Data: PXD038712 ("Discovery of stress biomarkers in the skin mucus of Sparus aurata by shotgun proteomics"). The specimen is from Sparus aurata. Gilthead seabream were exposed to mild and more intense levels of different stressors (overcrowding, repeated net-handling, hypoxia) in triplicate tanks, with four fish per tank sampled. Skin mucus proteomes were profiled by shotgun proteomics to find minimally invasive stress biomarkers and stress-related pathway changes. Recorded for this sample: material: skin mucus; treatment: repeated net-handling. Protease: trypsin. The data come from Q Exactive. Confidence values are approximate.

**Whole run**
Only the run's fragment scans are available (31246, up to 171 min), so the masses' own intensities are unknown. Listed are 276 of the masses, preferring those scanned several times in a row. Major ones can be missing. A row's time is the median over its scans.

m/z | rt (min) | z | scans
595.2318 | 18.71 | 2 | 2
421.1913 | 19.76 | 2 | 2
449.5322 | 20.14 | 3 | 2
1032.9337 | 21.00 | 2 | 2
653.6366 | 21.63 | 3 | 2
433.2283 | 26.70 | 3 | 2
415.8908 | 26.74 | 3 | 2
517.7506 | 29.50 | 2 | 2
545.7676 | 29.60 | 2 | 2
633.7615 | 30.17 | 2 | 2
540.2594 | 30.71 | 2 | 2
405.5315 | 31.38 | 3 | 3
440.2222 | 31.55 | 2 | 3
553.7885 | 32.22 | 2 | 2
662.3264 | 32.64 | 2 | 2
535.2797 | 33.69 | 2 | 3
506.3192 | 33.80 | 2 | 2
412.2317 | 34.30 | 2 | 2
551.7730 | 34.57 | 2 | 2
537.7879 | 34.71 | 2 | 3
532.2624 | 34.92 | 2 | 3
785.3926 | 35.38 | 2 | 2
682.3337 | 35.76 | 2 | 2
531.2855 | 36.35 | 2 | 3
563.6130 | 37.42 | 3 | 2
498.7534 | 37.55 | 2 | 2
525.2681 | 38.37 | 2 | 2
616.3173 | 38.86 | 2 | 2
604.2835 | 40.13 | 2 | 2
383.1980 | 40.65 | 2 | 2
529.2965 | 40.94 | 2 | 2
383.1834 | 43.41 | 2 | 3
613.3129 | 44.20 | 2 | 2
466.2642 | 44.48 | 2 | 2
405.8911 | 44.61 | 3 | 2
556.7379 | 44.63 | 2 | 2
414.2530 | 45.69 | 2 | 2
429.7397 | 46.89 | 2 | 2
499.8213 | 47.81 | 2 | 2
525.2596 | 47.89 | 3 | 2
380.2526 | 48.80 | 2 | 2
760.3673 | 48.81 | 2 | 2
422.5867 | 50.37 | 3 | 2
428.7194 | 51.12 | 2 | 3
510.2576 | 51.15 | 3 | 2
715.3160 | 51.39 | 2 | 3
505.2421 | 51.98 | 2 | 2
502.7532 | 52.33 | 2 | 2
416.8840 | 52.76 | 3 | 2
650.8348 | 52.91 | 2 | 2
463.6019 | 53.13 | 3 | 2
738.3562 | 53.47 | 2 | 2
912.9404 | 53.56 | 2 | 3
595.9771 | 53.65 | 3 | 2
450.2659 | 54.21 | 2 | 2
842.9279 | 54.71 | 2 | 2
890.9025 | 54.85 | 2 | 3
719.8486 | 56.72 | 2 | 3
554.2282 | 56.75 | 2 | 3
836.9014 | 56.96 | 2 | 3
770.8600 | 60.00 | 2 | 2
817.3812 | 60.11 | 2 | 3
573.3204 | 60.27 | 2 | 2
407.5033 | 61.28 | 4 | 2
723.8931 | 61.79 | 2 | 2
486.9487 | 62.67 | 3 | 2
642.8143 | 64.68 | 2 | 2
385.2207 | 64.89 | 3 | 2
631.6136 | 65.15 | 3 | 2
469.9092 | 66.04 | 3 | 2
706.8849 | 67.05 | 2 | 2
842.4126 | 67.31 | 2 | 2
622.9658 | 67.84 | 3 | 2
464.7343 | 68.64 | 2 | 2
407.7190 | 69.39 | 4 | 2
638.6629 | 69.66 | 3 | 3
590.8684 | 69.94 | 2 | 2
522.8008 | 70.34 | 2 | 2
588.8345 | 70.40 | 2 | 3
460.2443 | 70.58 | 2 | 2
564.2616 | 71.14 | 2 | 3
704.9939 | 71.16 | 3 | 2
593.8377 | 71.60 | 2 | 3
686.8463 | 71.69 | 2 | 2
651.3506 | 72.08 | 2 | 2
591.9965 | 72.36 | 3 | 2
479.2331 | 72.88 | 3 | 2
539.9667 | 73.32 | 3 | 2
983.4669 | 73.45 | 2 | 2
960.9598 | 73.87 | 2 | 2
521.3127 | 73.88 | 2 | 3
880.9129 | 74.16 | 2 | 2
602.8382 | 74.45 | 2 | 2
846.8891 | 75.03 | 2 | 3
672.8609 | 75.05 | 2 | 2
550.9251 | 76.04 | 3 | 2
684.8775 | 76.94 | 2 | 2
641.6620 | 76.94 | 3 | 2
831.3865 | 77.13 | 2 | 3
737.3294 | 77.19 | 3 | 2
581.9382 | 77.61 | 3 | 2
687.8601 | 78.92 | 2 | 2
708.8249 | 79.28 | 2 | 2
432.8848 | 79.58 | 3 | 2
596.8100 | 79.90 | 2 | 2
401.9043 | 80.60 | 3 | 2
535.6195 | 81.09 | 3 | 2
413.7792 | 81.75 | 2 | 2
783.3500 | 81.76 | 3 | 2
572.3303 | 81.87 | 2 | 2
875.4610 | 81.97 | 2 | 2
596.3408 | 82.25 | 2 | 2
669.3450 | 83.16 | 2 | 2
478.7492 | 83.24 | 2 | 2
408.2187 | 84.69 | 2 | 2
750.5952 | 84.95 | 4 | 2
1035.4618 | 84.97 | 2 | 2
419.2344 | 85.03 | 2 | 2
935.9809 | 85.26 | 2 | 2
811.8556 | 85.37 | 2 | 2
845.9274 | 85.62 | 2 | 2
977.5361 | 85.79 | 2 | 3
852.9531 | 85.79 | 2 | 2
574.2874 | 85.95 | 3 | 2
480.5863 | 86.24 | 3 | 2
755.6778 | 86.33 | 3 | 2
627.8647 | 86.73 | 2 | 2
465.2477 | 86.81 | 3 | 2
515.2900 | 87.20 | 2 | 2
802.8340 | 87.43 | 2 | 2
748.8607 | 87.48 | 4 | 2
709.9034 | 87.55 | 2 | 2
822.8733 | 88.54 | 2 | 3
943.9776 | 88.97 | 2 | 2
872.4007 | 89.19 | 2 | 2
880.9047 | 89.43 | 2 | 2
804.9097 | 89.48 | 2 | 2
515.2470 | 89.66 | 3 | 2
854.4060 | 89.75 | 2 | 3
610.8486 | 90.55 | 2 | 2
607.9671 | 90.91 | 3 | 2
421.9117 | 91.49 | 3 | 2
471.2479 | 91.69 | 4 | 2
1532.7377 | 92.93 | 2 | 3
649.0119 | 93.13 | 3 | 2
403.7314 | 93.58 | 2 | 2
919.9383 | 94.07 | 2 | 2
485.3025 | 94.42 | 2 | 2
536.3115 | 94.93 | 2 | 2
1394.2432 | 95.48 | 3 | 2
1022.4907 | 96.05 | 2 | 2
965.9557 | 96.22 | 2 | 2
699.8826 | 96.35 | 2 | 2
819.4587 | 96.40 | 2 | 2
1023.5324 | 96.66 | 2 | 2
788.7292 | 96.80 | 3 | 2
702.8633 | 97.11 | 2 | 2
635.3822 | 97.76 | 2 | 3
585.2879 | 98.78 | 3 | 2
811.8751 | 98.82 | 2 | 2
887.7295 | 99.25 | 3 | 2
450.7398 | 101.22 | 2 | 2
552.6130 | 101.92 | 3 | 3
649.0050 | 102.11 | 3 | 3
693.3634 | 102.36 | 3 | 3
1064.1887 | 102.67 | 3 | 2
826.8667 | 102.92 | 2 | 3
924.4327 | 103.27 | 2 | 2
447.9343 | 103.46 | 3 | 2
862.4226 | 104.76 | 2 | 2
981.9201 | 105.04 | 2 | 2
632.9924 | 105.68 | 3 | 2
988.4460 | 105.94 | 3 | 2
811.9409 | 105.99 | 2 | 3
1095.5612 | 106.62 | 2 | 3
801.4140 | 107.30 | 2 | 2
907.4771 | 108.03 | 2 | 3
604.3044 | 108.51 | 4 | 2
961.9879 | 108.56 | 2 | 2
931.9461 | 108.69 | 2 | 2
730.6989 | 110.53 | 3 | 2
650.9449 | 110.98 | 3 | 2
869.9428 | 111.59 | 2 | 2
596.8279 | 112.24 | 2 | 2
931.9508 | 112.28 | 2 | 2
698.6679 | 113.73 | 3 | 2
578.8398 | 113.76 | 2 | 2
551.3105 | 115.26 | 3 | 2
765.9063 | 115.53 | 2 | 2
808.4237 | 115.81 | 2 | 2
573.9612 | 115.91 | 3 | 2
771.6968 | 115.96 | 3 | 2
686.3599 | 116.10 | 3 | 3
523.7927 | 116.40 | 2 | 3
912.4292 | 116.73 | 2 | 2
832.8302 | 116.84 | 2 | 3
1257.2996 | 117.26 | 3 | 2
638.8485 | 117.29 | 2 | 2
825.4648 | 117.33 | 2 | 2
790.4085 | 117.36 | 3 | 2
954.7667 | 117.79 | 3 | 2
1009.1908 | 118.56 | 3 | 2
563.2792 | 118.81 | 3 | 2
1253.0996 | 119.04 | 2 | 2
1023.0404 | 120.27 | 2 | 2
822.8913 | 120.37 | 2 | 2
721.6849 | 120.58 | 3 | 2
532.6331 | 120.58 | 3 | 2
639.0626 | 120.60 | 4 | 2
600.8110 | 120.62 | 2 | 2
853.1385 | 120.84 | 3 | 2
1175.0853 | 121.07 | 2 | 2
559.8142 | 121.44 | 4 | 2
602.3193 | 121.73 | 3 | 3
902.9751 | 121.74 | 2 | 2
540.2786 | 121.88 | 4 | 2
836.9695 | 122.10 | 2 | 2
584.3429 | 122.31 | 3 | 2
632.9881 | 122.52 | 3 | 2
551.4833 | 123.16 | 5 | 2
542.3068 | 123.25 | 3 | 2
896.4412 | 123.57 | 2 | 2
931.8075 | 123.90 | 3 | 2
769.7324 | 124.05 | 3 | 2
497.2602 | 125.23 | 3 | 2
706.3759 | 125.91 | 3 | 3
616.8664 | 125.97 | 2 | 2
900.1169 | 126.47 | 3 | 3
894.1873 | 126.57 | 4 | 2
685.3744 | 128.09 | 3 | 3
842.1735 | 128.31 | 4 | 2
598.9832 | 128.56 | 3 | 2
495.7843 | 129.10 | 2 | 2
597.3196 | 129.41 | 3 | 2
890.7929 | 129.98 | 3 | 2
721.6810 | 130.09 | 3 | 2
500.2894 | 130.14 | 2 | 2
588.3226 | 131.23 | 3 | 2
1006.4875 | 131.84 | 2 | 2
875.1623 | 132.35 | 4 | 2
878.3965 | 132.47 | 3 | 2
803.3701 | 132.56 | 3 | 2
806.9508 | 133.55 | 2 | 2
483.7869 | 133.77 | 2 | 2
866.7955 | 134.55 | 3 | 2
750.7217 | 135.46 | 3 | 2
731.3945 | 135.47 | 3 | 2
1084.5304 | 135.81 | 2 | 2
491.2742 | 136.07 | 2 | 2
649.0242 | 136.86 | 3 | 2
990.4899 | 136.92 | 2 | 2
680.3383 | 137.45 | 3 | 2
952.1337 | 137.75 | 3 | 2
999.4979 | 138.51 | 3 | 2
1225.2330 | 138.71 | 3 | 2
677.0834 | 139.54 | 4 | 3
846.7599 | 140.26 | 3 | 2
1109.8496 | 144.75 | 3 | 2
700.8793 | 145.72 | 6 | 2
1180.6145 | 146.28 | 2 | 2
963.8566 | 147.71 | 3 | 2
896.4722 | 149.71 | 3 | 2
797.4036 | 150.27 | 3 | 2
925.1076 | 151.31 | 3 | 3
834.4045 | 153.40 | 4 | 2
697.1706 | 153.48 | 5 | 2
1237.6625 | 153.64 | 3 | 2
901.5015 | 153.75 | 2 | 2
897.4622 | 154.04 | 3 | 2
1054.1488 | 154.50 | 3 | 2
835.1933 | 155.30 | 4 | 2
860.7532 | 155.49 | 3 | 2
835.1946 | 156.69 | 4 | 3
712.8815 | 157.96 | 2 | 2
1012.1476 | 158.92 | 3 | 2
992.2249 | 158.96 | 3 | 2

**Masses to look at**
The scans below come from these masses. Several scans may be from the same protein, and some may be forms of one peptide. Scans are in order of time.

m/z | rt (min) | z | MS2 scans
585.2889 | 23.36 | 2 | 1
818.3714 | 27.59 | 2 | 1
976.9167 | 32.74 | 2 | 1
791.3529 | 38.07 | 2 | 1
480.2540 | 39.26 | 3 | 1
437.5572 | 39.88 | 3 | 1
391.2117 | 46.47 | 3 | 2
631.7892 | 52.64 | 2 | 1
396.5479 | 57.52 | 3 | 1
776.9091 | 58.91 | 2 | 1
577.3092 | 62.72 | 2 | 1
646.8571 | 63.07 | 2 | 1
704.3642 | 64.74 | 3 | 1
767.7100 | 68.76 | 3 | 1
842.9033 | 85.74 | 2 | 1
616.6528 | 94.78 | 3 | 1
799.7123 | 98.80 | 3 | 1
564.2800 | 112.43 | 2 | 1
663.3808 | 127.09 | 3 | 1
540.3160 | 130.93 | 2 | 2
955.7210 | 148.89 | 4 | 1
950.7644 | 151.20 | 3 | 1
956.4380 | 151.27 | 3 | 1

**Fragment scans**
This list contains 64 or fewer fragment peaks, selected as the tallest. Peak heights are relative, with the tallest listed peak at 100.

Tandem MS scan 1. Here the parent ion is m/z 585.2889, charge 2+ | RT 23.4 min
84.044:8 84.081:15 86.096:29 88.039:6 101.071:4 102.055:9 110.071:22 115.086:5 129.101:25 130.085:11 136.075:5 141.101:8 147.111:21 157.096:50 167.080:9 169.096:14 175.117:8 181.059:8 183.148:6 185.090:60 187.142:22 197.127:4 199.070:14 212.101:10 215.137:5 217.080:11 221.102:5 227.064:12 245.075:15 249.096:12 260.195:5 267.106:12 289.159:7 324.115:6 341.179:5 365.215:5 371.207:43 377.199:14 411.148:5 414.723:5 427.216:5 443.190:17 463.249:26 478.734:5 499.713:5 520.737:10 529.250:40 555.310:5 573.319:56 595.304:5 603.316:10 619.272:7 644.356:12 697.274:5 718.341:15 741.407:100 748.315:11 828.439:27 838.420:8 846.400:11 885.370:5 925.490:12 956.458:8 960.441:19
Potential peptides:
1. EDPSPAPVTEK 99%
Matched peaks:
m/z 147.111: y1 +K
m/z 377.199: y3 +TE
m/z 573.319: y5 +PV
m/z 644.356: y6 +A
m/z 741.407: y7 +P
m/z 371.207: y7^2
m/z 828.439: y8 +S
m/z 414.723: y8^2
m/z 925.490: y9 +P
m/z 463.249: y9^2
m/z 245.075: b2 +ED
m/z 129.101: y1-H2O
m/z 130.085: y1-NH3
m/z 555.310: y5-H2O
m/z 227.064: b2-H2O
m/z 324.115: b3-H2O
m/z 411.148: b4-H2O
m/z 102.055: a1
m/z 217.080: a2
m/z 141.101: internal PA-CO
m/z 157.096: internal PS-CO
m/z 167.080: internal PS-H2O
m/z 169.096: internal PA
m/z 185.090: internal PS
m/z 197.127: internal PV
m/z 365.215: internal PAPV
m/z 427.216: internal PVTE
m/z 595.304: internal PAPVTE
m/z 84.044: Imm-E-H2O
m/z 84.081: Imm-K-NH3
m/z 88.039: Imm-D
Probably mixed in: LPNQDSNINR (2+, m/z 585.80): y1 175.117, y2 289.159, y5 603.316, y6 718.341, y7 846.400, y8 960.441

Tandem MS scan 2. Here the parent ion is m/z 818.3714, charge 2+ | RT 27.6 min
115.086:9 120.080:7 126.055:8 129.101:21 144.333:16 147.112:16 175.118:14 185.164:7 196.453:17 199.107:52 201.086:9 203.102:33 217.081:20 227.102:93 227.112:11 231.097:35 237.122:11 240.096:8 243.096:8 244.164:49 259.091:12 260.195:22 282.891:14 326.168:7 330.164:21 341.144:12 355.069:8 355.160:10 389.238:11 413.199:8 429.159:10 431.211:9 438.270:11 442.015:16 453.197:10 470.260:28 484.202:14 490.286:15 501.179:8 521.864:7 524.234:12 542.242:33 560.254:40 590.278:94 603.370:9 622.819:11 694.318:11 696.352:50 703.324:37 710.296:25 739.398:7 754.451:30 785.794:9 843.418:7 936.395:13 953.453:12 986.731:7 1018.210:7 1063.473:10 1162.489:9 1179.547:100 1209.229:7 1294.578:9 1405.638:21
Potential peptides:
1. TEPEPEQEPEPEPK 99%
Matched peaks:
m/z 147.112: y1 +K
m/z 244.164: y2 +P
m/z 470.260: y4 +PE
m/z 696.352: y6 +PE
m/z 413.199: y7^2 +E
m/z 953.453: y8 +Q
m/z 1179.547: y10 +PE
m/z 590.278: y10^2
m/z 1405.638: y12 +PE
m/z 703.324: y12^2
m/z 231.097: b2 +TE
m/z 129.101: y1-H2O
m/z 694.318: y12-H2O^2
m/z 203.102: a2
m/z 355.160: internal PEQ
m/z 453.197: internal EPEP
m/z 484.202: internal EPEQ
m/z 710.296: internal PEPEQE

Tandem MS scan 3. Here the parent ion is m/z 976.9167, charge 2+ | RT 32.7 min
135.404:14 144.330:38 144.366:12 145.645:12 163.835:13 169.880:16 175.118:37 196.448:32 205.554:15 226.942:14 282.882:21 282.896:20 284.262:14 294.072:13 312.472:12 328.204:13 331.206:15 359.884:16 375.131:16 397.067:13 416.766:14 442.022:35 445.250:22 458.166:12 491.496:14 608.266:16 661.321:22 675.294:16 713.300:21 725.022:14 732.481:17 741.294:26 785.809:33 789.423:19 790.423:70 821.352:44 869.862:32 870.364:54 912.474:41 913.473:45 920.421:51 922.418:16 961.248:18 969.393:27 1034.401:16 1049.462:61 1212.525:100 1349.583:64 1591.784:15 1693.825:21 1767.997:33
Potential peptides:
1. VDC[Carbamidomethyl]TQHYEVC[Carbamidomethyl]SENGVR 99%
Matched peaks:
m/z 175.118: y1 +R
m/z 331.206: y3 +GV
m/z 445.250: y4 +N
m/z 661.321: y6 +SE
m/z 821.352: y7 +C[Carbamidomethyl]
m/z 920.421: y8 +V
m/z 1049.462: y9 +E
m/z 1212.525: y10 +Y
m/z 1349.583: y11 +H
m/z 675.294: y11^2
m/z 869.862: y14^2 +C[Carbamidomethyl]TQ
m/z 375.131: b3 +VDC[Carbamidomethyl]
m/z 741.294: b6 +TQH
m/z 458.166: b4-H2O
m/z 713.300: a6
m/z 870.364: y14^2 M+1

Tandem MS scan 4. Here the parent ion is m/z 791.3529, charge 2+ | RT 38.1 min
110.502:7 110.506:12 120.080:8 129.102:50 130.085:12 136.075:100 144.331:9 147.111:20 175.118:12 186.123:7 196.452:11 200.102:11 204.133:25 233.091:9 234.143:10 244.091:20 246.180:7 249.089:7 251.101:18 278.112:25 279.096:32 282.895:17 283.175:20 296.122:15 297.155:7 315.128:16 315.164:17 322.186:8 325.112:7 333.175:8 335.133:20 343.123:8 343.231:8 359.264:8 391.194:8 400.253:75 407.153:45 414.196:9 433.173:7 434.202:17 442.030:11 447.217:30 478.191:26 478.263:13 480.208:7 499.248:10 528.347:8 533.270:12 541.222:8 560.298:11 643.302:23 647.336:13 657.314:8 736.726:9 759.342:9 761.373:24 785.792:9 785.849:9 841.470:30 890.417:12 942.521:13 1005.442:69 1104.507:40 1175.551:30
Potential peptides:
1. YDQAVDENSLNEGK 99%
Matched peaks:
m/z 147.111: y1 +K
m/z 204.133: y2 +G
m/z 333.175: y3 +E
m/z 447.217: y4 +N
m/z 560.298: y5 +L
m/z 647.336: y6 +S
m/z 761.373: y7 +N
m/z 890.417: y8 +E
m/z 1005.442: y9 +D
m/z 1104.507: y10 +V
m/z 1175.551: y11 +A
m/z 279.096: b2 +YD
m/z 407.153: b3 +Q
m/z 478.191: b4 +A
m/z 129.102: y1-H2O
m/z 130.085: y1-NH3
m/z 186.123: y2-H2O
m/z 315.164: y3-H2O
m/z 643.302: y12-H2O^2
m/z 251.101: a2
m/z 200.102: internal QA
m/z 244.091: internal DQ
m/z 315.128: internal DQA
m/z 414.196: internal DQAV
m/z 136.075: Imm-Y

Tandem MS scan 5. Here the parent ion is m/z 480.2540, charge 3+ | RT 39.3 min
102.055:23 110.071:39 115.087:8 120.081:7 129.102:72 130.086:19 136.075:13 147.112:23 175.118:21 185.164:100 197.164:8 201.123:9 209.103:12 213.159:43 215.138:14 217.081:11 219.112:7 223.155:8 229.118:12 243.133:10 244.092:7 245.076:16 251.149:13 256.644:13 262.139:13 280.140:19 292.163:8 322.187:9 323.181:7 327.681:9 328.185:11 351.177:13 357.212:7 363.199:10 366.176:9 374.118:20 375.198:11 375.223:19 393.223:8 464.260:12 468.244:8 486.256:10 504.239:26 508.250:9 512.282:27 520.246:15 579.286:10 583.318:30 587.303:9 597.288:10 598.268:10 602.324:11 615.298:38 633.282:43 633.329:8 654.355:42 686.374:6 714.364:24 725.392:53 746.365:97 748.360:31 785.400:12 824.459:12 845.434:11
Potential peptides:
1. KLDEEVAAAHLDK 99%
Matched peaks:
m/z 147.112: y1 +K
m/z 262.139: y2 +D
m/z 375.223: y3 +L
m/z 512.282: y4 +H
m/z 256.644: y4^2
m/z 583.318: y5 +A
m/z 292.163: y5^2
m/z 654.355: y6 +A
m/z 327.681: y6^2
m/z 725.392: y7 +A
m/z 363.199: y7^2
m/z 824.459: y8 +V
m/z 357.212: b3 +KLD
m/z 486.256: b4 +E
m/z 615.298: b5 +E
m/z 714.364: b6 +V
m/z 785.400: b7 +A
m/z 129.102: y1-H2O
m/z 130.086: y1-NH3
m/z 468.244: b4-H2O
m/z 597.288: b5-H2O
m/z 598.268: b5-NH3
m/z 587.303: a5
m/z 686.374: a6
m/z 280.140: internal AAH
m/z 322.187: internal AHL
m/z 351.177: internal AAAH
m/z 366.176: internal HLD
m/z 374.118: internal DEE
m/z 393.223: internal AAHL
m/z 102.055: Imm-E
m/z 110.071: Imm-H
Probably mixed in: LVIEEAER (2+, m/z 479.77): y1 175.118, b2 213.159, y3 375.198, y4 504.239, y5 633.282, y6 746.365, y7 845.434

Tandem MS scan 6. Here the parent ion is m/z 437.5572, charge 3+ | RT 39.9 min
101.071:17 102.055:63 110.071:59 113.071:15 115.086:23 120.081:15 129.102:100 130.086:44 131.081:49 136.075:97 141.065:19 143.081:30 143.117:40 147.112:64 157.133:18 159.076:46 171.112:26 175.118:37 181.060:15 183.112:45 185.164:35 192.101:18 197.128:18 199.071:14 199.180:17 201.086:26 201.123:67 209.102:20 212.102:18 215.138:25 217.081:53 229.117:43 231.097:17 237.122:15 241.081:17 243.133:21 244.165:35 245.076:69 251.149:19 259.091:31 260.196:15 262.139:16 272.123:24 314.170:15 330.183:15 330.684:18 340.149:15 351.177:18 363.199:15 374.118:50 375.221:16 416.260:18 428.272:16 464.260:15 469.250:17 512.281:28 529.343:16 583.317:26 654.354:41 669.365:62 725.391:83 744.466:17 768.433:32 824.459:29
Against scan 5, this peptide measures about 128.09 Da lighter. Shared peaks include scan 5's y2, y3, y4, y5, y6, y7, y7^2 and y8. Moved by the same mass: scan 5's b3 to 229.117 (b2 here).
Potential peptides:
1. LDEEVAAAHLDK 99%
Matched peaks:
m/z 147.112: y1 +K
m/z 262.139: y2 +D
m/z 375.221: y3 +L
m/z 512.281: y4 +H
m/z 583.317: y5 +A
m/z 654.354: y6 +A
m/z 725.391: y7 +A
m/z 363.199: y7^2
m/z 824.459: y8 +V
m/z 229.117: b2 +LD
m/z 129.102: y1-H2O
m/z 130.086: y1-NH3
m/z 340.149: b3-H2O
m/z 201.123: a2
m/z 351.177: internal AAAH
m/z 374.118: internal DEE
m/z 102.055: Imm-E
m/z 110.071: Imm-H

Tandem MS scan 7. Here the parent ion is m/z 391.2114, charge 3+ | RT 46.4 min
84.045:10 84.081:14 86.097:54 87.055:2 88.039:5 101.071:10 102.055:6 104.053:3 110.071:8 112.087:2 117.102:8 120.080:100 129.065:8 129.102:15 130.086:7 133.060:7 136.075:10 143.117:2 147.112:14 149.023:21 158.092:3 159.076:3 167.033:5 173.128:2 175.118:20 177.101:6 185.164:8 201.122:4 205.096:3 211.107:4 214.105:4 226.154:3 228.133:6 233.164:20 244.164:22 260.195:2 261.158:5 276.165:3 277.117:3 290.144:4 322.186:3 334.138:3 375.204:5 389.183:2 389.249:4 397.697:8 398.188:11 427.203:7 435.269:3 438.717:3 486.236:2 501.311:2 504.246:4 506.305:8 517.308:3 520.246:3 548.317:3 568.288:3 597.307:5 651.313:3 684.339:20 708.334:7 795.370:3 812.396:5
Potential peptides:
1. FLVQSGIHDR 99%
Matched peaks:
m/z 175.118: y1 +R
m/z 290.144: y2 +D
m/z 427.203: y3 +H
m/z 214.105: y3^2
m/z 597.307: y5 +GI
m/z 684.339: y6 +S
m/z 812.396: y7 +Q
m/z 261.158: b2 +FL
m/z 158.092: y1-NH3
m/z 795.370: y7-NH3
m/z 397.697: y7-H2O^2
m/z 398.188: y7-NH3^2
m/z 233.164: a2
m/z 228.133: internal VQ
m/z 84.045: Imm-Q-NH3
m/z 86.097: Imm-L/I
m/z 88.039: Imm-D
m/z 101.071: Imm-Q
m/z 110.071: Imm-H
m/z 112.087: Imm-R-NH3
m/z 120.080: Imm-F

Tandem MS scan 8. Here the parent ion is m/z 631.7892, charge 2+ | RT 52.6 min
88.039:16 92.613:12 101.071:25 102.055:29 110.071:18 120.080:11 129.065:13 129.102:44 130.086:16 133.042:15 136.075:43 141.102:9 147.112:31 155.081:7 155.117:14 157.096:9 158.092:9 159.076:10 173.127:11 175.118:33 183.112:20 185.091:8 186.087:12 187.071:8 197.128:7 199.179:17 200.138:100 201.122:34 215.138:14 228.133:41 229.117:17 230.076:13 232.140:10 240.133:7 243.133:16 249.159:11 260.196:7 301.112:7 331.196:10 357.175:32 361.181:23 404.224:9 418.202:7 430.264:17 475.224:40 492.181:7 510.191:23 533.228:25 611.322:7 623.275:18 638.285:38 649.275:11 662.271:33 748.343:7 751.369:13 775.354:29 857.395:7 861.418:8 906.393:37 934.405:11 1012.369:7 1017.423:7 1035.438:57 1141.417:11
Potential peptides:
1. NIEMIEGDEGR 99%
Matched peaks:
m/z 175.118: y1 +R
m/z 232.140: y2 +G
m/z 361.181: y3 +E
m/z 533.228: y5 +GD
m/z 662.271: y6 +E
m/z 775.354: y7 +I
m/z 906.393: y8 +M
m/z 1035.438: y9 +E
m/z 228.133: b2 +NI
m/z 357.175: b3 +E
m/z 158.092: y1-NH3
m/z 1017.423: y9-H2O
m/z 200.138: a2
m/z 623.275: p-NH3^2
m/z 88.039: Imm-D
m/z 102.055: Imm-E

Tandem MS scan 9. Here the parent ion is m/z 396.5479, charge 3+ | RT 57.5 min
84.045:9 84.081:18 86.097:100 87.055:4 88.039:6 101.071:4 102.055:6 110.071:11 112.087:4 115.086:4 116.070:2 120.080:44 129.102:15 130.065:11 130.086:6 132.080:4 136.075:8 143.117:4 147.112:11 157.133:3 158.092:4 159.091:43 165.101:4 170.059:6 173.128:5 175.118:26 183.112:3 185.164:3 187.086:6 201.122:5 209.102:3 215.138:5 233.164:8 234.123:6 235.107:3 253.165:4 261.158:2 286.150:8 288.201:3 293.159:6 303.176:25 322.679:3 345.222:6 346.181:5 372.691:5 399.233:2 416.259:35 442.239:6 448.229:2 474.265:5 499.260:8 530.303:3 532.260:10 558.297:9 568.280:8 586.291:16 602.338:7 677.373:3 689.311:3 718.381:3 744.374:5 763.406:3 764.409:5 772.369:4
Potential peptides:
1. LRGDGSWLQR 99%
Matched peaks:
m/z 175.118: y1 +R
m/z 303.176: y2 +Q
m/z 416.259: y3 +L
m/z 602.338: y4 +W
m/z 442.239: b4
m/z 499.260: b5 +G
m/z 586.291: b6 +S
m/z 772.369: b7 +W
m/z 158.092: y1-NH3
m/z 286.150: y2-NH3
m/z 399.233: y3-NH3
m/z 293.159: y4-NH3^2
m/z 253.165: b2-NH3
m/z 568.280: b6-H2O
m/z 558.297: a6
m/z 744.374: a7
m/z 84.045: Imm-Q-NH3
m/z 86.097: Imm-L/I
m/z 88.039: Imm-D
m/z 101.071: Imm-Q
m/z 112.087: Imm-R-NH3
m/z 159.091: Imm-W

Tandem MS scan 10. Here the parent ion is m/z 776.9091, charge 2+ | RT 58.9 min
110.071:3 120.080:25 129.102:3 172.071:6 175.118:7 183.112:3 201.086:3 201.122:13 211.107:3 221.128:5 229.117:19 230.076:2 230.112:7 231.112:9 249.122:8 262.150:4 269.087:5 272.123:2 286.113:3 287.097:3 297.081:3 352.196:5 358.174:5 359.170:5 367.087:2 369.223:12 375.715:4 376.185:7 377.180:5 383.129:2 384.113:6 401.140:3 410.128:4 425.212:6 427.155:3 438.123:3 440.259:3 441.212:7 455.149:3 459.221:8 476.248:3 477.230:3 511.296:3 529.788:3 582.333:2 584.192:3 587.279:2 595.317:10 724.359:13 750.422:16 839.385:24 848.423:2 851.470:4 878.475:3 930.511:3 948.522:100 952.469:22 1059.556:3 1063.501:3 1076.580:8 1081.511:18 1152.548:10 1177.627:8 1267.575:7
Potential peptides:
1. EVFTQPTPAAAAPPR 99%
Matched peaks:
m/z 175.118: y1 +R
m/z 369.223: y3 +PP
m/z 440.259: y4 +A
m/z 511.296: y5 +A
m/z 582.333: y6 +A
m/z 750.422: y8 +PA
m/z 375.715: y8^2
m/z 851.470: y9 +T
m/z 948.522: y10 +P
m/z 1076.580: y11 +Q
m/z 1177.627: y12 +T
m/z 229.117: b2 +EV
m/z 376.185: b3 +F
m/z 477.230: b4 +T
m/z 352.196: y3-NH3
m/z 930.511: y10-H2O
m/z 1059.556: y11-NH3
m/z 529.788: y11-H2O^2
m/z 211.107: b2-H2O
m/z 358.174: b3-H2O
m/z 459.221: b4-H2O
m/z 587.279: b5-H2O
m/z 201.122: a2
m/z 221.128: internal FT-CO
m/z 230.112: internal TQ
m/z 231.112: internal FT-H2O
m/z 249.122: internal FT
m/z 359.170: internal FTQ-H2O
m/z 377.180: internal FTQ
m/z 476.248: internal VFTQ
m/z 120.080: Imm-F
Probably mixed in: NGNDAEIDEGLYSR (2+, m/z 776.85): b2 172.071, y2 262.150, b3 286.113, b4 401.140, y3 425.212, y5 595.317, y6 724.359, y7 839.385, y8 952.469, y9 1081.511, y10 1152.548, y11 1267.575

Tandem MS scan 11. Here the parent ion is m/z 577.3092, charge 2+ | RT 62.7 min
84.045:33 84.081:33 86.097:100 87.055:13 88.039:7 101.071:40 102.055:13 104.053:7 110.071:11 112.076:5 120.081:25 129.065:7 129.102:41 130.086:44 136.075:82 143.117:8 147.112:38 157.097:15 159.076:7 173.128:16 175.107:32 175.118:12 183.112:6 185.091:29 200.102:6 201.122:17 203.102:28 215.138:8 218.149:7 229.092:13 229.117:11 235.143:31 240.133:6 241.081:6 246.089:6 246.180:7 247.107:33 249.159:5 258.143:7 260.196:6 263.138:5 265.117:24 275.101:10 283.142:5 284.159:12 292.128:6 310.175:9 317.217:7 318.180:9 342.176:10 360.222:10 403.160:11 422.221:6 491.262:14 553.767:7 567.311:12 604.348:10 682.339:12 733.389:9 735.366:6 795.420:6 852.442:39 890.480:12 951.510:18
Potential peptides:
1. TTVGIDGSLYK 99%
Matched peaks:
m/z 147.112: y1 +K
m/z 310.175: y2 +Y
m/z 567.311: y5 +GSL
m/z 284.159: y5^2
m/z 682.339: y6 +D
m/z 795.420: y7 +I
m/z 852.442: y8 +G
m/z 951.510: y9 +V
m/z 203.102: b2 +TT
m/z 129.102: y1-H2O
m/z 130.086: y1-NH3
m/z 185.091: b2-H2O
m/z 175.107: a2
m/z 157.097: internal VG
m/z 173.128: internal TV-CO
m/z 183.112: internal TV-H2O
m/z 201.122: internal TV
m/z 229.117: internal ID
m/z 240.133: internal TVG-H2O
m/z 258.143: internal TVG
m/z 84.081: Imm-K-NH3
m/z 86.097: Imm-L/I
m/z 88.039: Imm-D
m/z 136.075: Imm-Y

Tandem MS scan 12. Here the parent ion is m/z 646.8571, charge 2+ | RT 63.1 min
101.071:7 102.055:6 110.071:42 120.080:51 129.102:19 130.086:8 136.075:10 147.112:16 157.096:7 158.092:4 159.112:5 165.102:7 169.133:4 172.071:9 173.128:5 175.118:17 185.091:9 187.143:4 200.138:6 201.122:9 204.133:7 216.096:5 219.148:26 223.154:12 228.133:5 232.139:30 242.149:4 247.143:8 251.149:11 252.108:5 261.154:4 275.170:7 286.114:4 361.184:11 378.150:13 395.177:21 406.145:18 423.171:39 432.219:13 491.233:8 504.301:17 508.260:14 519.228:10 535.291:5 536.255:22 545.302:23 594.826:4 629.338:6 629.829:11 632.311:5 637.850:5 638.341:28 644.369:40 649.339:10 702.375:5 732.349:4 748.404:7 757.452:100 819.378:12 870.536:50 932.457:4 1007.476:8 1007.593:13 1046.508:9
Potential peptides:
1. NGNHIIVLAEGR 99%
Matched peaks:
m/z 175.118: y1 +R
m/z 232.139: y2 +G
m/z 361.184: y3 +E
m/z 432.219: y4 +A
m/z 545.302: y5 +L
m/z 644.369: y6 +V
m/z 757.452: y7 +I
m/z 870.536: y8 +I
m/z 1007.593: y9 +H
m/z 504.301: y9^2
m/z 172.071: b2 +NG
m/z 286.114: b3 +N
m/z 423.171: b4 +H
m/z 536.255: b5 +I
m/z 649.339: b6 +I
m/z 748.404: b7 +V
m/z 158.092: y1-NH3
m/z 406.145: b4-NH3
m/z 519.228: b5-NH3
m/z 632.311: b6-NH3
m/z 395.177: a4
m/z 508.260: a5
m/z 637.850: p-H2O^2
m/z 638.341: p-NH3^2
m/z 223.154: internal HI-CO
m/z 251.149: internal HI
m/z 252.108: internal NH
m/z 102.055: Imm-E
m/z 110.071: Imm-H

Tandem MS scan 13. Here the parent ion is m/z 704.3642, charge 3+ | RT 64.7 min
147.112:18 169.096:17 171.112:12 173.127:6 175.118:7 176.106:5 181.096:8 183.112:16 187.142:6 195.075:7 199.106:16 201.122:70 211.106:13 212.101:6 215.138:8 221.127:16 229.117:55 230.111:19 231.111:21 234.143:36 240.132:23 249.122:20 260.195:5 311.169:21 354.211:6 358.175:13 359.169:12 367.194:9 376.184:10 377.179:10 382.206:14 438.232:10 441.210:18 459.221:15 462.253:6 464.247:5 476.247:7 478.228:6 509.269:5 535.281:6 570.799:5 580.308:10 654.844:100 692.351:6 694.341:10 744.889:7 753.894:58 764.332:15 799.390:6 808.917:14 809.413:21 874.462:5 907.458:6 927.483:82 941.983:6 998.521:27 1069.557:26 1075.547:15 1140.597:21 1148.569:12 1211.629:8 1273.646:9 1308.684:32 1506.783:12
Compared with scan 10, this peptide measures about 558.27 Da heavier. The peaks in common include scan 10's b2 and b3. Moved by the same mass: that scan's y3 to 927.483 (y8 here), y4 to 998.521 (y9 here), y5 to 1069.557 (y10 here), y6 to 1140.597 (y11 here), y8 to 1308.684 (y13 here).
Potential peptides:
1. EVFTQPTPAAAAPPRDLDSK 99%
Matched peaks:
m/z 147.112: y1 +K
m/z 234.143: y2 +S
m/z 462.253: y4 +LD
m/z 367.194: y6^2 +RD
m/z 927.483: y8 +PP
m/z 464.247: y8^2
m/z 998.521: y9 +A
m/z 1069.557: y10 +A
m/z 535.281: y10^2
m/z 1140.597: y11 +A
m/z 570.799: y11^2
m/z 1211.629: y12 +A
m/z 1308.684: y13 +P
m/z 654.844: y13^2
m/z 1506.783: y15 +PT
m/z 753.894: y15^2
m/z 941.983: y18^2 +FTQ
m/z 229.117: b2 +EV
m/z 376.184: b3 +F
m/z 744.889: y15-H2O^2
m/z 808.917: y16-H2O^2
m/z 809.413: y16-NH3^2
m/z 211.106: b2-H2O
m/z 358.175: b3-H2O
m/z 459.221: b4-H2O
m/z 201.122: a2
m/z 169.096: internal PA
m/z 171.112: internal PT-CO
m/z 181.096: internal PT-H2O
m/z 199.106: internal PT
m/z 212.101: internal TQ-H2O
m/z 221.127: internal FT-CO
m/z 230.111: internal TQ
m/z 231.111: internal FT-H2O
m/z 240.132: internal PAA
m/z 249.122: internal FT
m/z 311.169: internal PAAA
m/z 359.169: internal FTQ-H2O
m/z 377.179: internal FTQ
m/z 382.206: internal PAAAA
m/z 438.232: internal PTPAA
m/z 476.247: internal VFTQ
m/z 509.269: internal PTPAAA

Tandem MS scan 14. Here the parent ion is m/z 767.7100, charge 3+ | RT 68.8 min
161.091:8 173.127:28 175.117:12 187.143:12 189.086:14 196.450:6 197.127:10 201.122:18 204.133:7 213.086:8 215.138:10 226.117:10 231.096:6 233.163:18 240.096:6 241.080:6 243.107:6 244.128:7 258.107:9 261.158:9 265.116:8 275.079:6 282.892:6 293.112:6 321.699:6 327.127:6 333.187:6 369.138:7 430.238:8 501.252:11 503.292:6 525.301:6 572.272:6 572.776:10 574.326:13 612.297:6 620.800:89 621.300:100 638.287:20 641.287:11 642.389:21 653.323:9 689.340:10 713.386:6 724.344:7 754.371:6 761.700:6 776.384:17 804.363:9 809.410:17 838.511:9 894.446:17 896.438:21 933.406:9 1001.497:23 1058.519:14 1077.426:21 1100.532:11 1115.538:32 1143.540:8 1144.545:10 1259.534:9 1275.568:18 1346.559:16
Potential peptides:
1. LDKPAPTSNYNGFSGVNQYTK 90%
Matched peaks:
m/z 653.323: y5
m/z 809.410: y7 +GV
m/z 896.438: y8 +S
m/z 1100.532: y10 +GF
m/z 525.301: b5
m/z 620.800: b12-H2O^2
m/z 201.122: a2
m/z 761.700: p-H2O^3
m/z 226.117: internal SGV-H2O
m/z 244.128: internal SGV
m/z 621.300: b12-H2O^2 M+1
Probably mixed in: FLC[Carbamidomethyl]GGPQSDAGLTGR (2+, m/z 768.37): y1 175.117, b2 261.158, y3 333.187, y5 503.292, y6 574.326, y8 776.384, y10 1001.497, y11 1058.519, y12 1115.538, y13 1275.568

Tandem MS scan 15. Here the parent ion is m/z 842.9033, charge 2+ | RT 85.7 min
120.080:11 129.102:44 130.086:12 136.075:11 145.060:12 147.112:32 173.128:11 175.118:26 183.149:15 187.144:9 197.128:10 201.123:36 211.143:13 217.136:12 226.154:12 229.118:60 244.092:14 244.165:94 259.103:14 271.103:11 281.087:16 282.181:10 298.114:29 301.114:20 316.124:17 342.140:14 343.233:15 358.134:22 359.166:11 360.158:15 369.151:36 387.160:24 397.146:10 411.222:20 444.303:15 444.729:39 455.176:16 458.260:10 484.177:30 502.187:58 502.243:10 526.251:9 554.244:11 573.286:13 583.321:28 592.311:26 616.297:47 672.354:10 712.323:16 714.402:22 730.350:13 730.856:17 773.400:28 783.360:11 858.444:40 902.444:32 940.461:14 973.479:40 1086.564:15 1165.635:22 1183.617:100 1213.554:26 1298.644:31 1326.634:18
Potential peptides:
1. SGGGGADPLAETVDDVPK 99%
Matched peaks:
m/z 147.112: y1 +K
m/z 244.165: y2 +P
m/z 343.233: y3 +V
m/z 458.260: y4 +D
m/z 573.286: y5 +D
m/z 672.354: y6 +V
m/z 773.400: y7 +T
m/z 902.444: y8 +E
m/z 973.479: y9 +A
m/z 1086.564: y10 +L
m/z 1183.617: y11 +P
m/z 592.311: y11^2
m/z 1298.644: y12 +D
m/z 145.060: b2 +SG
m/z 259.103: b4 +GG
m/z 316.124: b5 +G
m/z 387.160: b6 +A
m/z 502.187: b7 +D
m/z 712.323: b9 +PL
m/z 783.360: b10 +A
m/z 129.102: y1-H2O
m/z 130.086: y1-NH3
m/z 226.154: y2-H2O
m/z 298.114: b5-H2O
m/z 369.151: b6-H2O
m/z 484.177: b7-H2O
m/z 359.166: a6
m/z 173.128: internal TV-CO
m/z 183.149: internal PL-CO
m/z 197.128: internal VP
m/z 201.123: internal TV
m/z 211.143: internal PL
m/z 244.092: internal GAD
m/z 282.181: internal PLA
m/z 301.114: internal GGAD
m/z 411.222: internal PLAE

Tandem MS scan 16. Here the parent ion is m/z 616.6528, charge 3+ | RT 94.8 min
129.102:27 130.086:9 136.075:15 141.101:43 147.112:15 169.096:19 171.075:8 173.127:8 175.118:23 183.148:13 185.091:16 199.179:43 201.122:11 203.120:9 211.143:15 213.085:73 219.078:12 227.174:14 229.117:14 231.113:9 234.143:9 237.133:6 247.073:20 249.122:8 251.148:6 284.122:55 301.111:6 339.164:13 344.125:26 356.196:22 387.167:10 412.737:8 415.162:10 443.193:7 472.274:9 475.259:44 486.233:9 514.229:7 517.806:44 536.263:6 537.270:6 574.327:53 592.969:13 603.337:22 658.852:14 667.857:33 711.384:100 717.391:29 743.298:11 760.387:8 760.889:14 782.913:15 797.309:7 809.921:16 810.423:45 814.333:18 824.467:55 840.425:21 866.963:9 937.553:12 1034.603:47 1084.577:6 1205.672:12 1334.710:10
Potential peptides:
1. APDMVEGNPLLHVSNVR 99%
Matched peaks:
m/z 175.118: y1 +R
m/z 475.259: y4 +SNV
m/z 574.327: y5 +V
m/z 711.384: y6 +H
m/z 356.196: y6^2
m/z 824.467: y7 +L
m/z 412.737: y7^2
m/z 937.553: y8 +L
m/z 1034.603: y9 +P
m/z 517.806: y9^2
m/z 1205.672: y11 +GN
m/z 603.337: y11^2
m/z 1334.710: y12 +E
m/z 667.857: y12^2
m/z 717.391: y13^2 +V
m/z 782.913: y14^2 +M
m/z 840.425: y15^2 +D
m/z 592.969: y16^3 +P
m/z 169.096: b2 +AP
m/z 284.122: b3 +D
m/z 415.162: b4 +M
m/z 514.229: b5 +V
m/z 814.333: b8 +EGN
m/z 658.852: y12-H2O^2
m/z 797.309: b8-NH3
m/z 141.101: a2
m/z 387.167: a4
m/z 486.233: a5
m/z 183.148: internal PL-CO
m/z 185.091: internal PD-CO
m/z 199.179: internal LL-CO
m/z 201.122: internal VE-CO
m/z 203.120: internal MV-CO
m/z 211.143: internal PL
m/z 213.085: internal PD
m/z 219.078: internal DM-CO
m/z 227.174: internal LL
m/z 229.117: internal VE
m/z 231.113: internal MV
m/z 237.133: internal HV
m/z 247.073: internal DM
m/z 251.148: internal LH
m/z 301.111: internal EGN
m/z 344.125: internal PDM
m/z 443.193: internal PDMV

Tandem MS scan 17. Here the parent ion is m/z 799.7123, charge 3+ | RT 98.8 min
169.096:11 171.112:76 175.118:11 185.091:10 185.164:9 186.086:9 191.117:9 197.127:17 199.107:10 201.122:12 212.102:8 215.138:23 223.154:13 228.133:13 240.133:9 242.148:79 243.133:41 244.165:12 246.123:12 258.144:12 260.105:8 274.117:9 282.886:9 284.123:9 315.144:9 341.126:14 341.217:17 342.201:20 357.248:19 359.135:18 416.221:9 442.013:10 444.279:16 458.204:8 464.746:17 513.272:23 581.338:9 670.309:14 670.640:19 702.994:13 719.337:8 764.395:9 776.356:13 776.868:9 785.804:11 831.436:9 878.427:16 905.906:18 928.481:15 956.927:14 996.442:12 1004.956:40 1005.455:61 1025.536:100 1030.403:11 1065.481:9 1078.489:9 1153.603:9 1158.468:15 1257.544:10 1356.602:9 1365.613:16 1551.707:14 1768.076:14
Potential peptides:
1. GIAFPTC[Carbamidomethyl]VSVNNC[Carbamidomethyl]VC[Carbamidomethyl]HHSPLK 99%
Matched peaks:
m/z 357.248: y3 +PLK
m/z 444.279: y4 +S
m/z 581.338: y5 +H
m/z 878.427: y7 +C[Carbamidomethyl]H
m/z 1365.613: y11
m/z 1551.707: y13 +SV
m/z 776.356: y13^2
m/z 905.906: y15^2 +C[Carbamidomethyl]V
m/z 1004.956: y17^2 +PT
m/z 1078.489: y18^2 +F
m/z 171.112: b2 +GI
m/z 242.148: b3 +A
m/z 996.442: y17-NH3^2
m/z 341.126: internal PTC[Carbamidomethyl]-H2O
m/z 359.135: internal PTC[Carbamidomethyl]
m/z 458.204: internal PTC[Carbamidomethyl]V
m/z 1005.455: y17^2 M+1

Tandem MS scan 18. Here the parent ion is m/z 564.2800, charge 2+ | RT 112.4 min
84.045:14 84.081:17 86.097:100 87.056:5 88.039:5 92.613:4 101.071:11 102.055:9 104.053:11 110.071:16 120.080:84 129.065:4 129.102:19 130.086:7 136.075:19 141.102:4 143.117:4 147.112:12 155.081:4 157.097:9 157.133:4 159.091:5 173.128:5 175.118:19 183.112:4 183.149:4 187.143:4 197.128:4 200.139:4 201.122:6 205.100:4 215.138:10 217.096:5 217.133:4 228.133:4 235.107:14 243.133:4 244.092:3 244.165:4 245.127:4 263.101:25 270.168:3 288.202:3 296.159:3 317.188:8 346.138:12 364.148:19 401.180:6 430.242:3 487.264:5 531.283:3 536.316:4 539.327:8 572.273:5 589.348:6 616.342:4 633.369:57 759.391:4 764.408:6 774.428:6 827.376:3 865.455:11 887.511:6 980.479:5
Potential peptides:
1. FDTMPFTLR 99%
Matched peaks:
m/z 175.118: y1 +R
m/z 288.202: y2 +L
m/z 536.316: y4 +FT
m/z 633.369: y5 +P
m/z 317.188: y5^2
m/z 764.408: y6 +M
m/z 865.455: y7 +T
m/z 980.479: y8 +D
m/z 263.101: b2 +FD
m/z 364.148: b3 +T
m/z 616.342: y5-NH3
m/z 346.138: b3-H2O
m/z 235.107: a2
m/z 187.143: internal TL-CO
m/z 197.128: internal TL-H2O
m/z 215.138: internal TL
m/z 217.133: internal PF-CO
m/z 245.127: internal PF
m/z 86.097: Imm-L/I
m/z 88.039: Imm-D
m/z 104.053: Imm-M
m/z 120.080: Imm-F

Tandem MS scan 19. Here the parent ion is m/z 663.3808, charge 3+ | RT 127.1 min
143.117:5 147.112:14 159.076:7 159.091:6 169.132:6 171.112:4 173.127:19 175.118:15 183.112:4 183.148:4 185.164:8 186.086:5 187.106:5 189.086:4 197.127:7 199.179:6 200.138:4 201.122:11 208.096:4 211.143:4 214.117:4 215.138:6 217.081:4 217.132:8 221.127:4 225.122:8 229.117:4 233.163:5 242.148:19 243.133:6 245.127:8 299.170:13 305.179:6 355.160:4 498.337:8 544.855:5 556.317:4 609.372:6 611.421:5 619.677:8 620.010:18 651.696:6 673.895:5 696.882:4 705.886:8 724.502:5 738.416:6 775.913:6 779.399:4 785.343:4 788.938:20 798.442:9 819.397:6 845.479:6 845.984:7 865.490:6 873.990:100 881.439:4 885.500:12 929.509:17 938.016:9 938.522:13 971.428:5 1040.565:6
Potential peptides:
1. IQGLTEEERAHLLPLLR 99%
Matched peaks:
m/z 175.118: y1 +R
m/z 498.337: y4 +PLL
m/z 611.421: y5 +L
m/z 724.502: y6 +L
m/z 544.855: y9^2 +RAH
m/z 609.372: y10^2 +E
m/z 673.895: y11^2 +E
m/z 738.416: y12^2 +E
m/z 788.938: y13^2 +T
m/z 845.479: y14^2 +L
m/z 873.990: y15^2 +G
m/z 938.016: y16^2 +Q
m/z 242.148: b2 +IQ
m/z 299.170: b3 +G
m/z 929.509: y16-NH3^2
m/z 225.122: b2-NH3
m/z 143.117: internal GL-CO
m/z 171.112: internal GL
m/z 183.148: internal LP-CO
m/z 186.086: internal QG
m/z 197.127: internal LT-H2O
m/z 211.143: internal LP
m/z 215.138: internal LT
m/z 845.984: y14^2 M+1
m/z 938.522: y16^2 M+1

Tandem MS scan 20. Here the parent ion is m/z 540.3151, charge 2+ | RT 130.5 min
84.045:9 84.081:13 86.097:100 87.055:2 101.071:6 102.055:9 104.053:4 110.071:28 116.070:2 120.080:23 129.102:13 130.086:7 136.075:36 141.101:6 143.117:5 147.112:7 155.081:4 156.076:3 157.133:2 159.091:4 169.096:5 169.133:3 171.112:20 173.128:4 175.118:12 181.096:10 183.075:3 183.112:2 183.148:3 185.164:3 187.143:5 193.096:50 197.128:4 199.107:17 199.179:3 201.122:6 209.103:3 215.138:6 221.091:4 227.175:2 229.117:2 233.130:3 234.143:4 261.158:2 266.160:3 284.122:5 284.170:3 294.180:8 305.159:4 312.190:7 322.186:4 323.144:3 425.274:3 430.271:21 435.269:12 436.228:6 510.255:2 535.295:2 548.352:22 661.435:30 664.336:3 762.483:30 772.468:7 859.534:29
Potential peptides:
1. GYPTLLIFR 99%
Matched peaks:
m/z 175.118: y1 +R
m/z 322.186: y2 +F
m/z 435.269: y3 +I
m/z 548.352: y4 +L
m/z 661.435: y5 +L
m/z 762.483: y6 +T
m/z 859.534: y7 +P
m/z 430.271: y7^2
m/z 221.091: b2 +GY
m/z 305.159: y2-NH3
m/z 193.096: a2
m/z 171.112: internal PT-CO
m/z 181.096: internal PT-H2O
m/z 187.143: internal TL-CO
m/z 197.128: internal TL-H2O
m/z 199.107: internal PT
m/z 199.179: internal LL-CO
m/z 215.138: internal TL
m/z 227.175: internal LL
m/z 261.158: internal IF
m/z 294.180: internal PTL-H2O
m/z 312.190: internal PTL
m/z 425.274: internal PTLL
m/z 86.097: Imm-L/I
m/z 120.080: Imm-F
m/z 136.075: Imm-Y

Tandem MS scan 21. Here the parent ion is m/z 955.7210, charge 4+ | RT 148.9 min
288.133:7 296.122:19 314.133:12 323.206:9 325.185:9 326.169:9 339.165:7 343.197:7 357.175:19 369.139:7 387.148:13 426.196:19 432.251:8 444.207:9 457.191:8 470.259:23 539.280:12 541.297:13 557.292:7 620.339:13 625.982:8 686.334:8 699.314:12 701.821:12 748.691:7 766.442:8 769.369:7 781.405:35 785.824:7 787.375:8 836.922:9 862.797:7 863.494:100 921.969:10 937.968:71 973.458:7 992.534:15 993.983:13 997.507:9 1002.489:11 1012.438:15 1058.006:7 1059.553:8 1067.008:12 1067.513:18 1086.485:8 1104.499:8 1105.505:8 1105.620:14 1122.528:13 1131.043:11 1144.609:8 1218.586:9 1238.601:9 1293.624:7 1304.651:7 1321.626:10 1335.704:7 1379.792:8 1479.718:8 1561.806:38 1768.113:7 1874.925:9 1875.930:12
Potential peptides:
1. DLQSLETWMLQTLQEEPSEPETELEPPKAPEPK 99%
Matched peaks:
m/z 470.259: y4
m/z 541.297: y5 +A
m/z 766.442: y7 +PK
m/z 863.494: y8 +P
m/z 432.251: y8^2
m/z 992.534: y9 +E
m/z 1105.620: y10 +L
m/z 1335.704: y12 +TE
m/z 1561.806: y14 +PE
m/z 781.405: y14^2
m/z 1874.925: y17 +PSE
m/z 937.968: y17^2
m/z 1002.489: y18^2 +E
m/z 1067.008: y19^2 +E
m/z 1131.043: y20^2 +Q
m/z 357.175: b3 +DLQ
m/z 444.207: b4 +S
m/z 557.292: b5 +L
m/z 686.334: b6 +E
m/z 787.375: b7 +T
m/z 973.458: b8 +W
m/z 1104.499: b9 +M
m/z 836.922: y15-H2O^2
m/z 993.983: y18-NH3^2
m/z 1058.006: y19-H2O^2
m/z 1122.528: y20-NH3^2
m/z 1293.624: y23-NH3^2
m/z 339.165: b3-H2O
m/z 426.196: b4-H2O
m/z 539.280: b5-H2O
m/z 769.369: b7-H2O
m/z 1086.485: b9-H2O
m/z 288.133: internal TW
m/z 296.122: internal EPS-H2O
m/z 314.133: internal EPS
m/z 323.206: internal PPK
m/z 325.185: internal LQT-H2O
m/z 343.197: internal LQT
m/z 369.139: internal QEE-H2O
m/z 387.148: internal QEE
m/z 457.191: internal EPET
m/z 620.339: internal PPKAPE
m/z 699.314: internal PETELE
m/z 1067.513: y19^2 M+1
m/z 1105.505: b9 M+1
m/z 1875.930: y17 M+1

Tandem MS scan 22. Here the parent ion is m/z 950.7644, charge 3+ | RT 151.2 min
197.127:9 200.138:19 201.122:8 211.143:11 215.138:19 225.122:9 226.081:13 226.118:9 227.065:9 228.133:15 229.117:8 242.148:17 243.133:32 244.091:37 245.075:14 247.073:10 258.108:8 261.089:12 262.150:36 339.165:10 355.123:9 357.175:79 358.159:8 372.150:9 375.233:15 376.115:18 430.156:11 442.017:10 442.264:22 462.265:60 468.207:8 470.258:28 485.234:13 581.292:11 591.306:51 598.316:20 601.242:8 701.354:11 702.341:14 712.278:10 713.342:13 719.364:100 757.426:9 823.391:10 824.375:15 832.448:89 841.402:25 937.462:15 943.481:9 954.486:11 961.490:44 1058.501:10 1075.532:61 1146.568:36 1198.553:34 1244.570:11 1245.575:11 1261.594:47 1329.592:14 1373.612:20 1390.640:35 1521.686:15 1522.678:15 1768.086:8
Potential peptides:
1. IENIQDQLEDMMEDANEIQESLSR 99%
Matched peaks:
m/z 262.150: y2 +SR
m/z 375.233: y3 +L
m/z 462.265: y4 +S
m/z 591.306: y5 +E
m/z 719.364: y6 +Q
m/z 832.448: y7 +I
m/z 961.490: y8 +E
m/z 1075.532: y9 +N
m/z 1146.568: y10 +A
m/z 1261.594: y11 +D
m/z 1390.640: y12 +E
m/z 1521.686: y13 +M
m/z 243.133: b2 +IE
m/z 357.175: b3 +N
m/z 470.258: b4 +I
m/z 598.316: b5 +Q
m/z 713.342: b6 +D
m/z 841.402: b7 +Q
m/z 954.486: b8 +L
m/z 1198.553: b10 +ED
m/z 1329.592: b11 +M
m/z 701.354: y6-H2O
m/z 702.341: y6-NH3
m/z 943.481: y8-H2O
m/z 1058.501: y9-NH3
m/z 1244.570: y11-NH3
m/z 1373.612: y12-NH3
m/z 225.122: b2-H2O
m/z 339.165: b3-H2O
m/z 581.292: b5-NH3
m/z 823.391: b7-H2O
m/z 824.375: b7-NH3
m/z 937.462: b8-NH3
m/z 215.138: a2
m/z 442.264: a4
m/z 200.138: internal NI-CO
m/z 201.122: internal SL
m/z 226.081: internal EN-H2O
m/z 227.065: internal ED-H2O
m/z 228.133: internal NI
m/z 242.148: internal IQ
m/z 244.091: internal EN
m/z 245.075: internal ED
m/z 247.073: internal DM
m/z 258.108: internal QE
m/z 261.089: internal ME
m/z 358.159: internal LED
m/z 372.150: internal QDQ
m/z 376.115: internal EDM
m/z 430.156: internal EDAN
m/z 485.234: internal ENIQ
m/z 1245.575: y11-NH3 M+1
m/z 1522.678: y13 M+1

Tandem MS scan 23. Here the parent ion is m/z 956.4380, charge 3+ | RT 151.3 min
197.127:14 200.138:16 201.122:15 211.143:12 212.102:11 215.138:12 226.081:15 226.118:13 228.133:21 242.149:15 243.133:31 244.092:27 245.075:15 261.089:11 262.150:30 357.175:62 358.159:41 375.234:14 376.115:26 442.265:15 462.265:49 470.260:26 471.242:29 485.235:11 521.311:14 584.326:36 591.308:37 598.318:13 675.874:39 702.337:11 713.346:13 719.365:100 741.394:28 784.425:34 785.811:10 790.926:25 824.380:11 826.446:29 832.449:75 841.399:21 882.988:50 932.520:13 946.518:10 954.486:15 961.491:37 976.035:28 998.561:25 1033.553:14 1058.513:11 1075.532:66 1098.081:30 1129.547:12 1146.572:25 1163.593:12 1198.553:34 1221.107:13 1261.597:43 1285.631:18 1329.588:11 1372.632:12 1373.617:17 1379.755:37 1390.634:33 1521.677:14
Potential peptides:
1. IENIQDQLEDM[Oxidation]MEDANEIQESLSR isolated at M+1 50%
2. IENIQDQLEDMM[Oxidation]EDANEIQESLSR isolated at M+1 40%
Matched peaks, taking the likeliest candidate:
m/z 262.150: y2 +SR
m/z 375.234: y3 +L
m/z 462.265: y4 +S
m/z 591.308: y5 +E
m/z 719.365: y6 +Q
m/z 832.449: y7 +I
m/z 961.491: y8 +E
m/z 1075.532: y9 +N
m/z 1146.572: y10 +A
m/z 1261.597: y11 +D
m/z 1390.634: y12 +E
m/z 1521.677: y13 +M
m/z 243.133: b2 +IE
m/z 357.175: b3 +N
m/z 470.260: b4 +I
m/z 598.318: b5 +Q
m/z 713.346: b6 +D
m/z 841.399: b7 +Q
m/z 954.486: b8 +L
m/z 1198.553: b10 +ED
m/z 702.337: y6-NH3
m/z 1058.513: y9-NH3
m/z 1129.547: y10-NH3
m/z 1372.632: y12-H2O
m/z 1373.617: y12-NH3
m/z 824.380: b7-NH3
m/z 215.138: a2
m/z 442.265: a4
m/z 200.138: internal NI-CO
m/z 201.122: internal SL
m/z 226.081: internal EN-H2O
m/z 228.133: internal NI
m/z 242.149: internal IQ
m/z 244.092: internal EN
m/z 245.075: internal ED
m/z 261.089: internal ME
m/z 358.159: internal LED
m/z 376.115: internal MED
m/z 485.235: internal ENIQ

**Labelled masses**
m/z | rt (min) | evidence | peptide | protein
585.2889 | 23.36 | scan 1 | EDPSPAPVTEK | znf185
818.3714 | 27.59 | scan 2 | TEPEPEQEPEPEPK | znf185
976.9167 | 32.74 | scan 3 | VDC[Carbamidomethyl]TQHYEVC[Carbamidomethyl]SENGVR | TXNDC5
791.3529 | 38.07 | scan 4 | YDQAVDENSLNEGK | a variant or close relative of HKDC1
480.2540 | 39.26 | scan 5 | KLDEEVAAAHLDK | AHCY
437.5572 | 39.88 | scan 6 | LDEEVAAAHLDK | AHCY
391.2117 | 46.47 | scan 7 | FLVQSGIHDR | ALDH5A1
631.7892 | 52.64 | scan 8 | NIEMIEGDEGR | HKDC1
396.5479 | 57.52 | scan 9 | LRGDGSWLQR | znf185
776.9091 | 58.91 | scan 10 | EVFTQPTPAAAAPPR | MAP2K6
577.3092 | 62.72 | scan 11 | TTVGIDGSLYK | HKDC1
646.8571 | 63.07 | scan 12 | NGNHIIVLAEGR | AHCY
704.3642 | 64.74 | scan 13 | EVFTQPTPAAAAPPRDLDSK | MAP2K6
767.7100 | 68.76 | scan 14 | LDKPAPTSNYNGFSGVNQYTK | znf185
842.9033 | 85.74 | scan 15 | SGGGGADPLAETVDDVPK | HDHD5
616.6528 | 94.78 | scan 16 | APDMVEGNPLLHVSNVR | ACOT9
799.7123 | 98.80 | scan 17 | GIAFPTC[Carbamidomethyl]VSVNNC[Carbamidomethyl]VC[Carbamidomethyl]HHSPLK | pa2g4b
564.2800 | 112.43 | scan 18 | FDTMPFTLR | pa2g4b
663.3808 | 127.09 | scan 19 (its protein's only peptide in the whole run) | IQGLTEEERAHLLPLLR | PCBD1 (rests on one peptide)
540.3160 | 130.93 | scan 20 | GYPTLLIFR | TXNDC5
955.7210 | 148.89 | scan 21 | DLQSLETWMLQTLQEEPSEPETELEPPKAPEPK | TXNDC5
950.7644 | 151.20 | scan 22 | IENIQDQLEDMMEDANEIQESLSR | CHMP5
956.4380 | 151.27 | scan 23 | IENIQDQLEDM[Oxidation]MEDANEIQESLSR isolated at M+1 (site uncertain) | CHMP5

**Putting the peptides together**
- Scans 1, 2, 9 and 14: 4 peptides of Zinc finger protein 185 with LIM domain (znf185, A0A671VRK1). These scans cover residues 20-29, 92-112, 261-271 and 624-637 of its 1139 residues.
- Scans 3, 20 and 21: 3 peptides of Thioredoxin domain-containing protein 5 (TXNDC5, A0A671VP65). These scans cover residues 131-163, 220-235 and 375-383 of its 412 residues.
- Scans 4, 8 and 11: 3 peptides of hexokinase (HKDC1, A0A671YLH7) or of its close relatives.
- Scans 5, 6 and 12: 3 peptides of adenosylhomocysteinase (AHCY, A0A671UQ44). These scans cover residues 333-344 and 390-402 of its 433 residues.
- Scans 10 and 13: 2 peptides of mitogen-activated protein kinase kinase (MAP2K6, A0A671YP90). These scans cover residues 19-38 of its 336 residues.
- Scans 17 and 18: 2 peptides of Proliferation-associated 2G4, b (pa2g4b, A0A671VN43). These scans cover residues 73-93 and 273-281 of its 392 residues.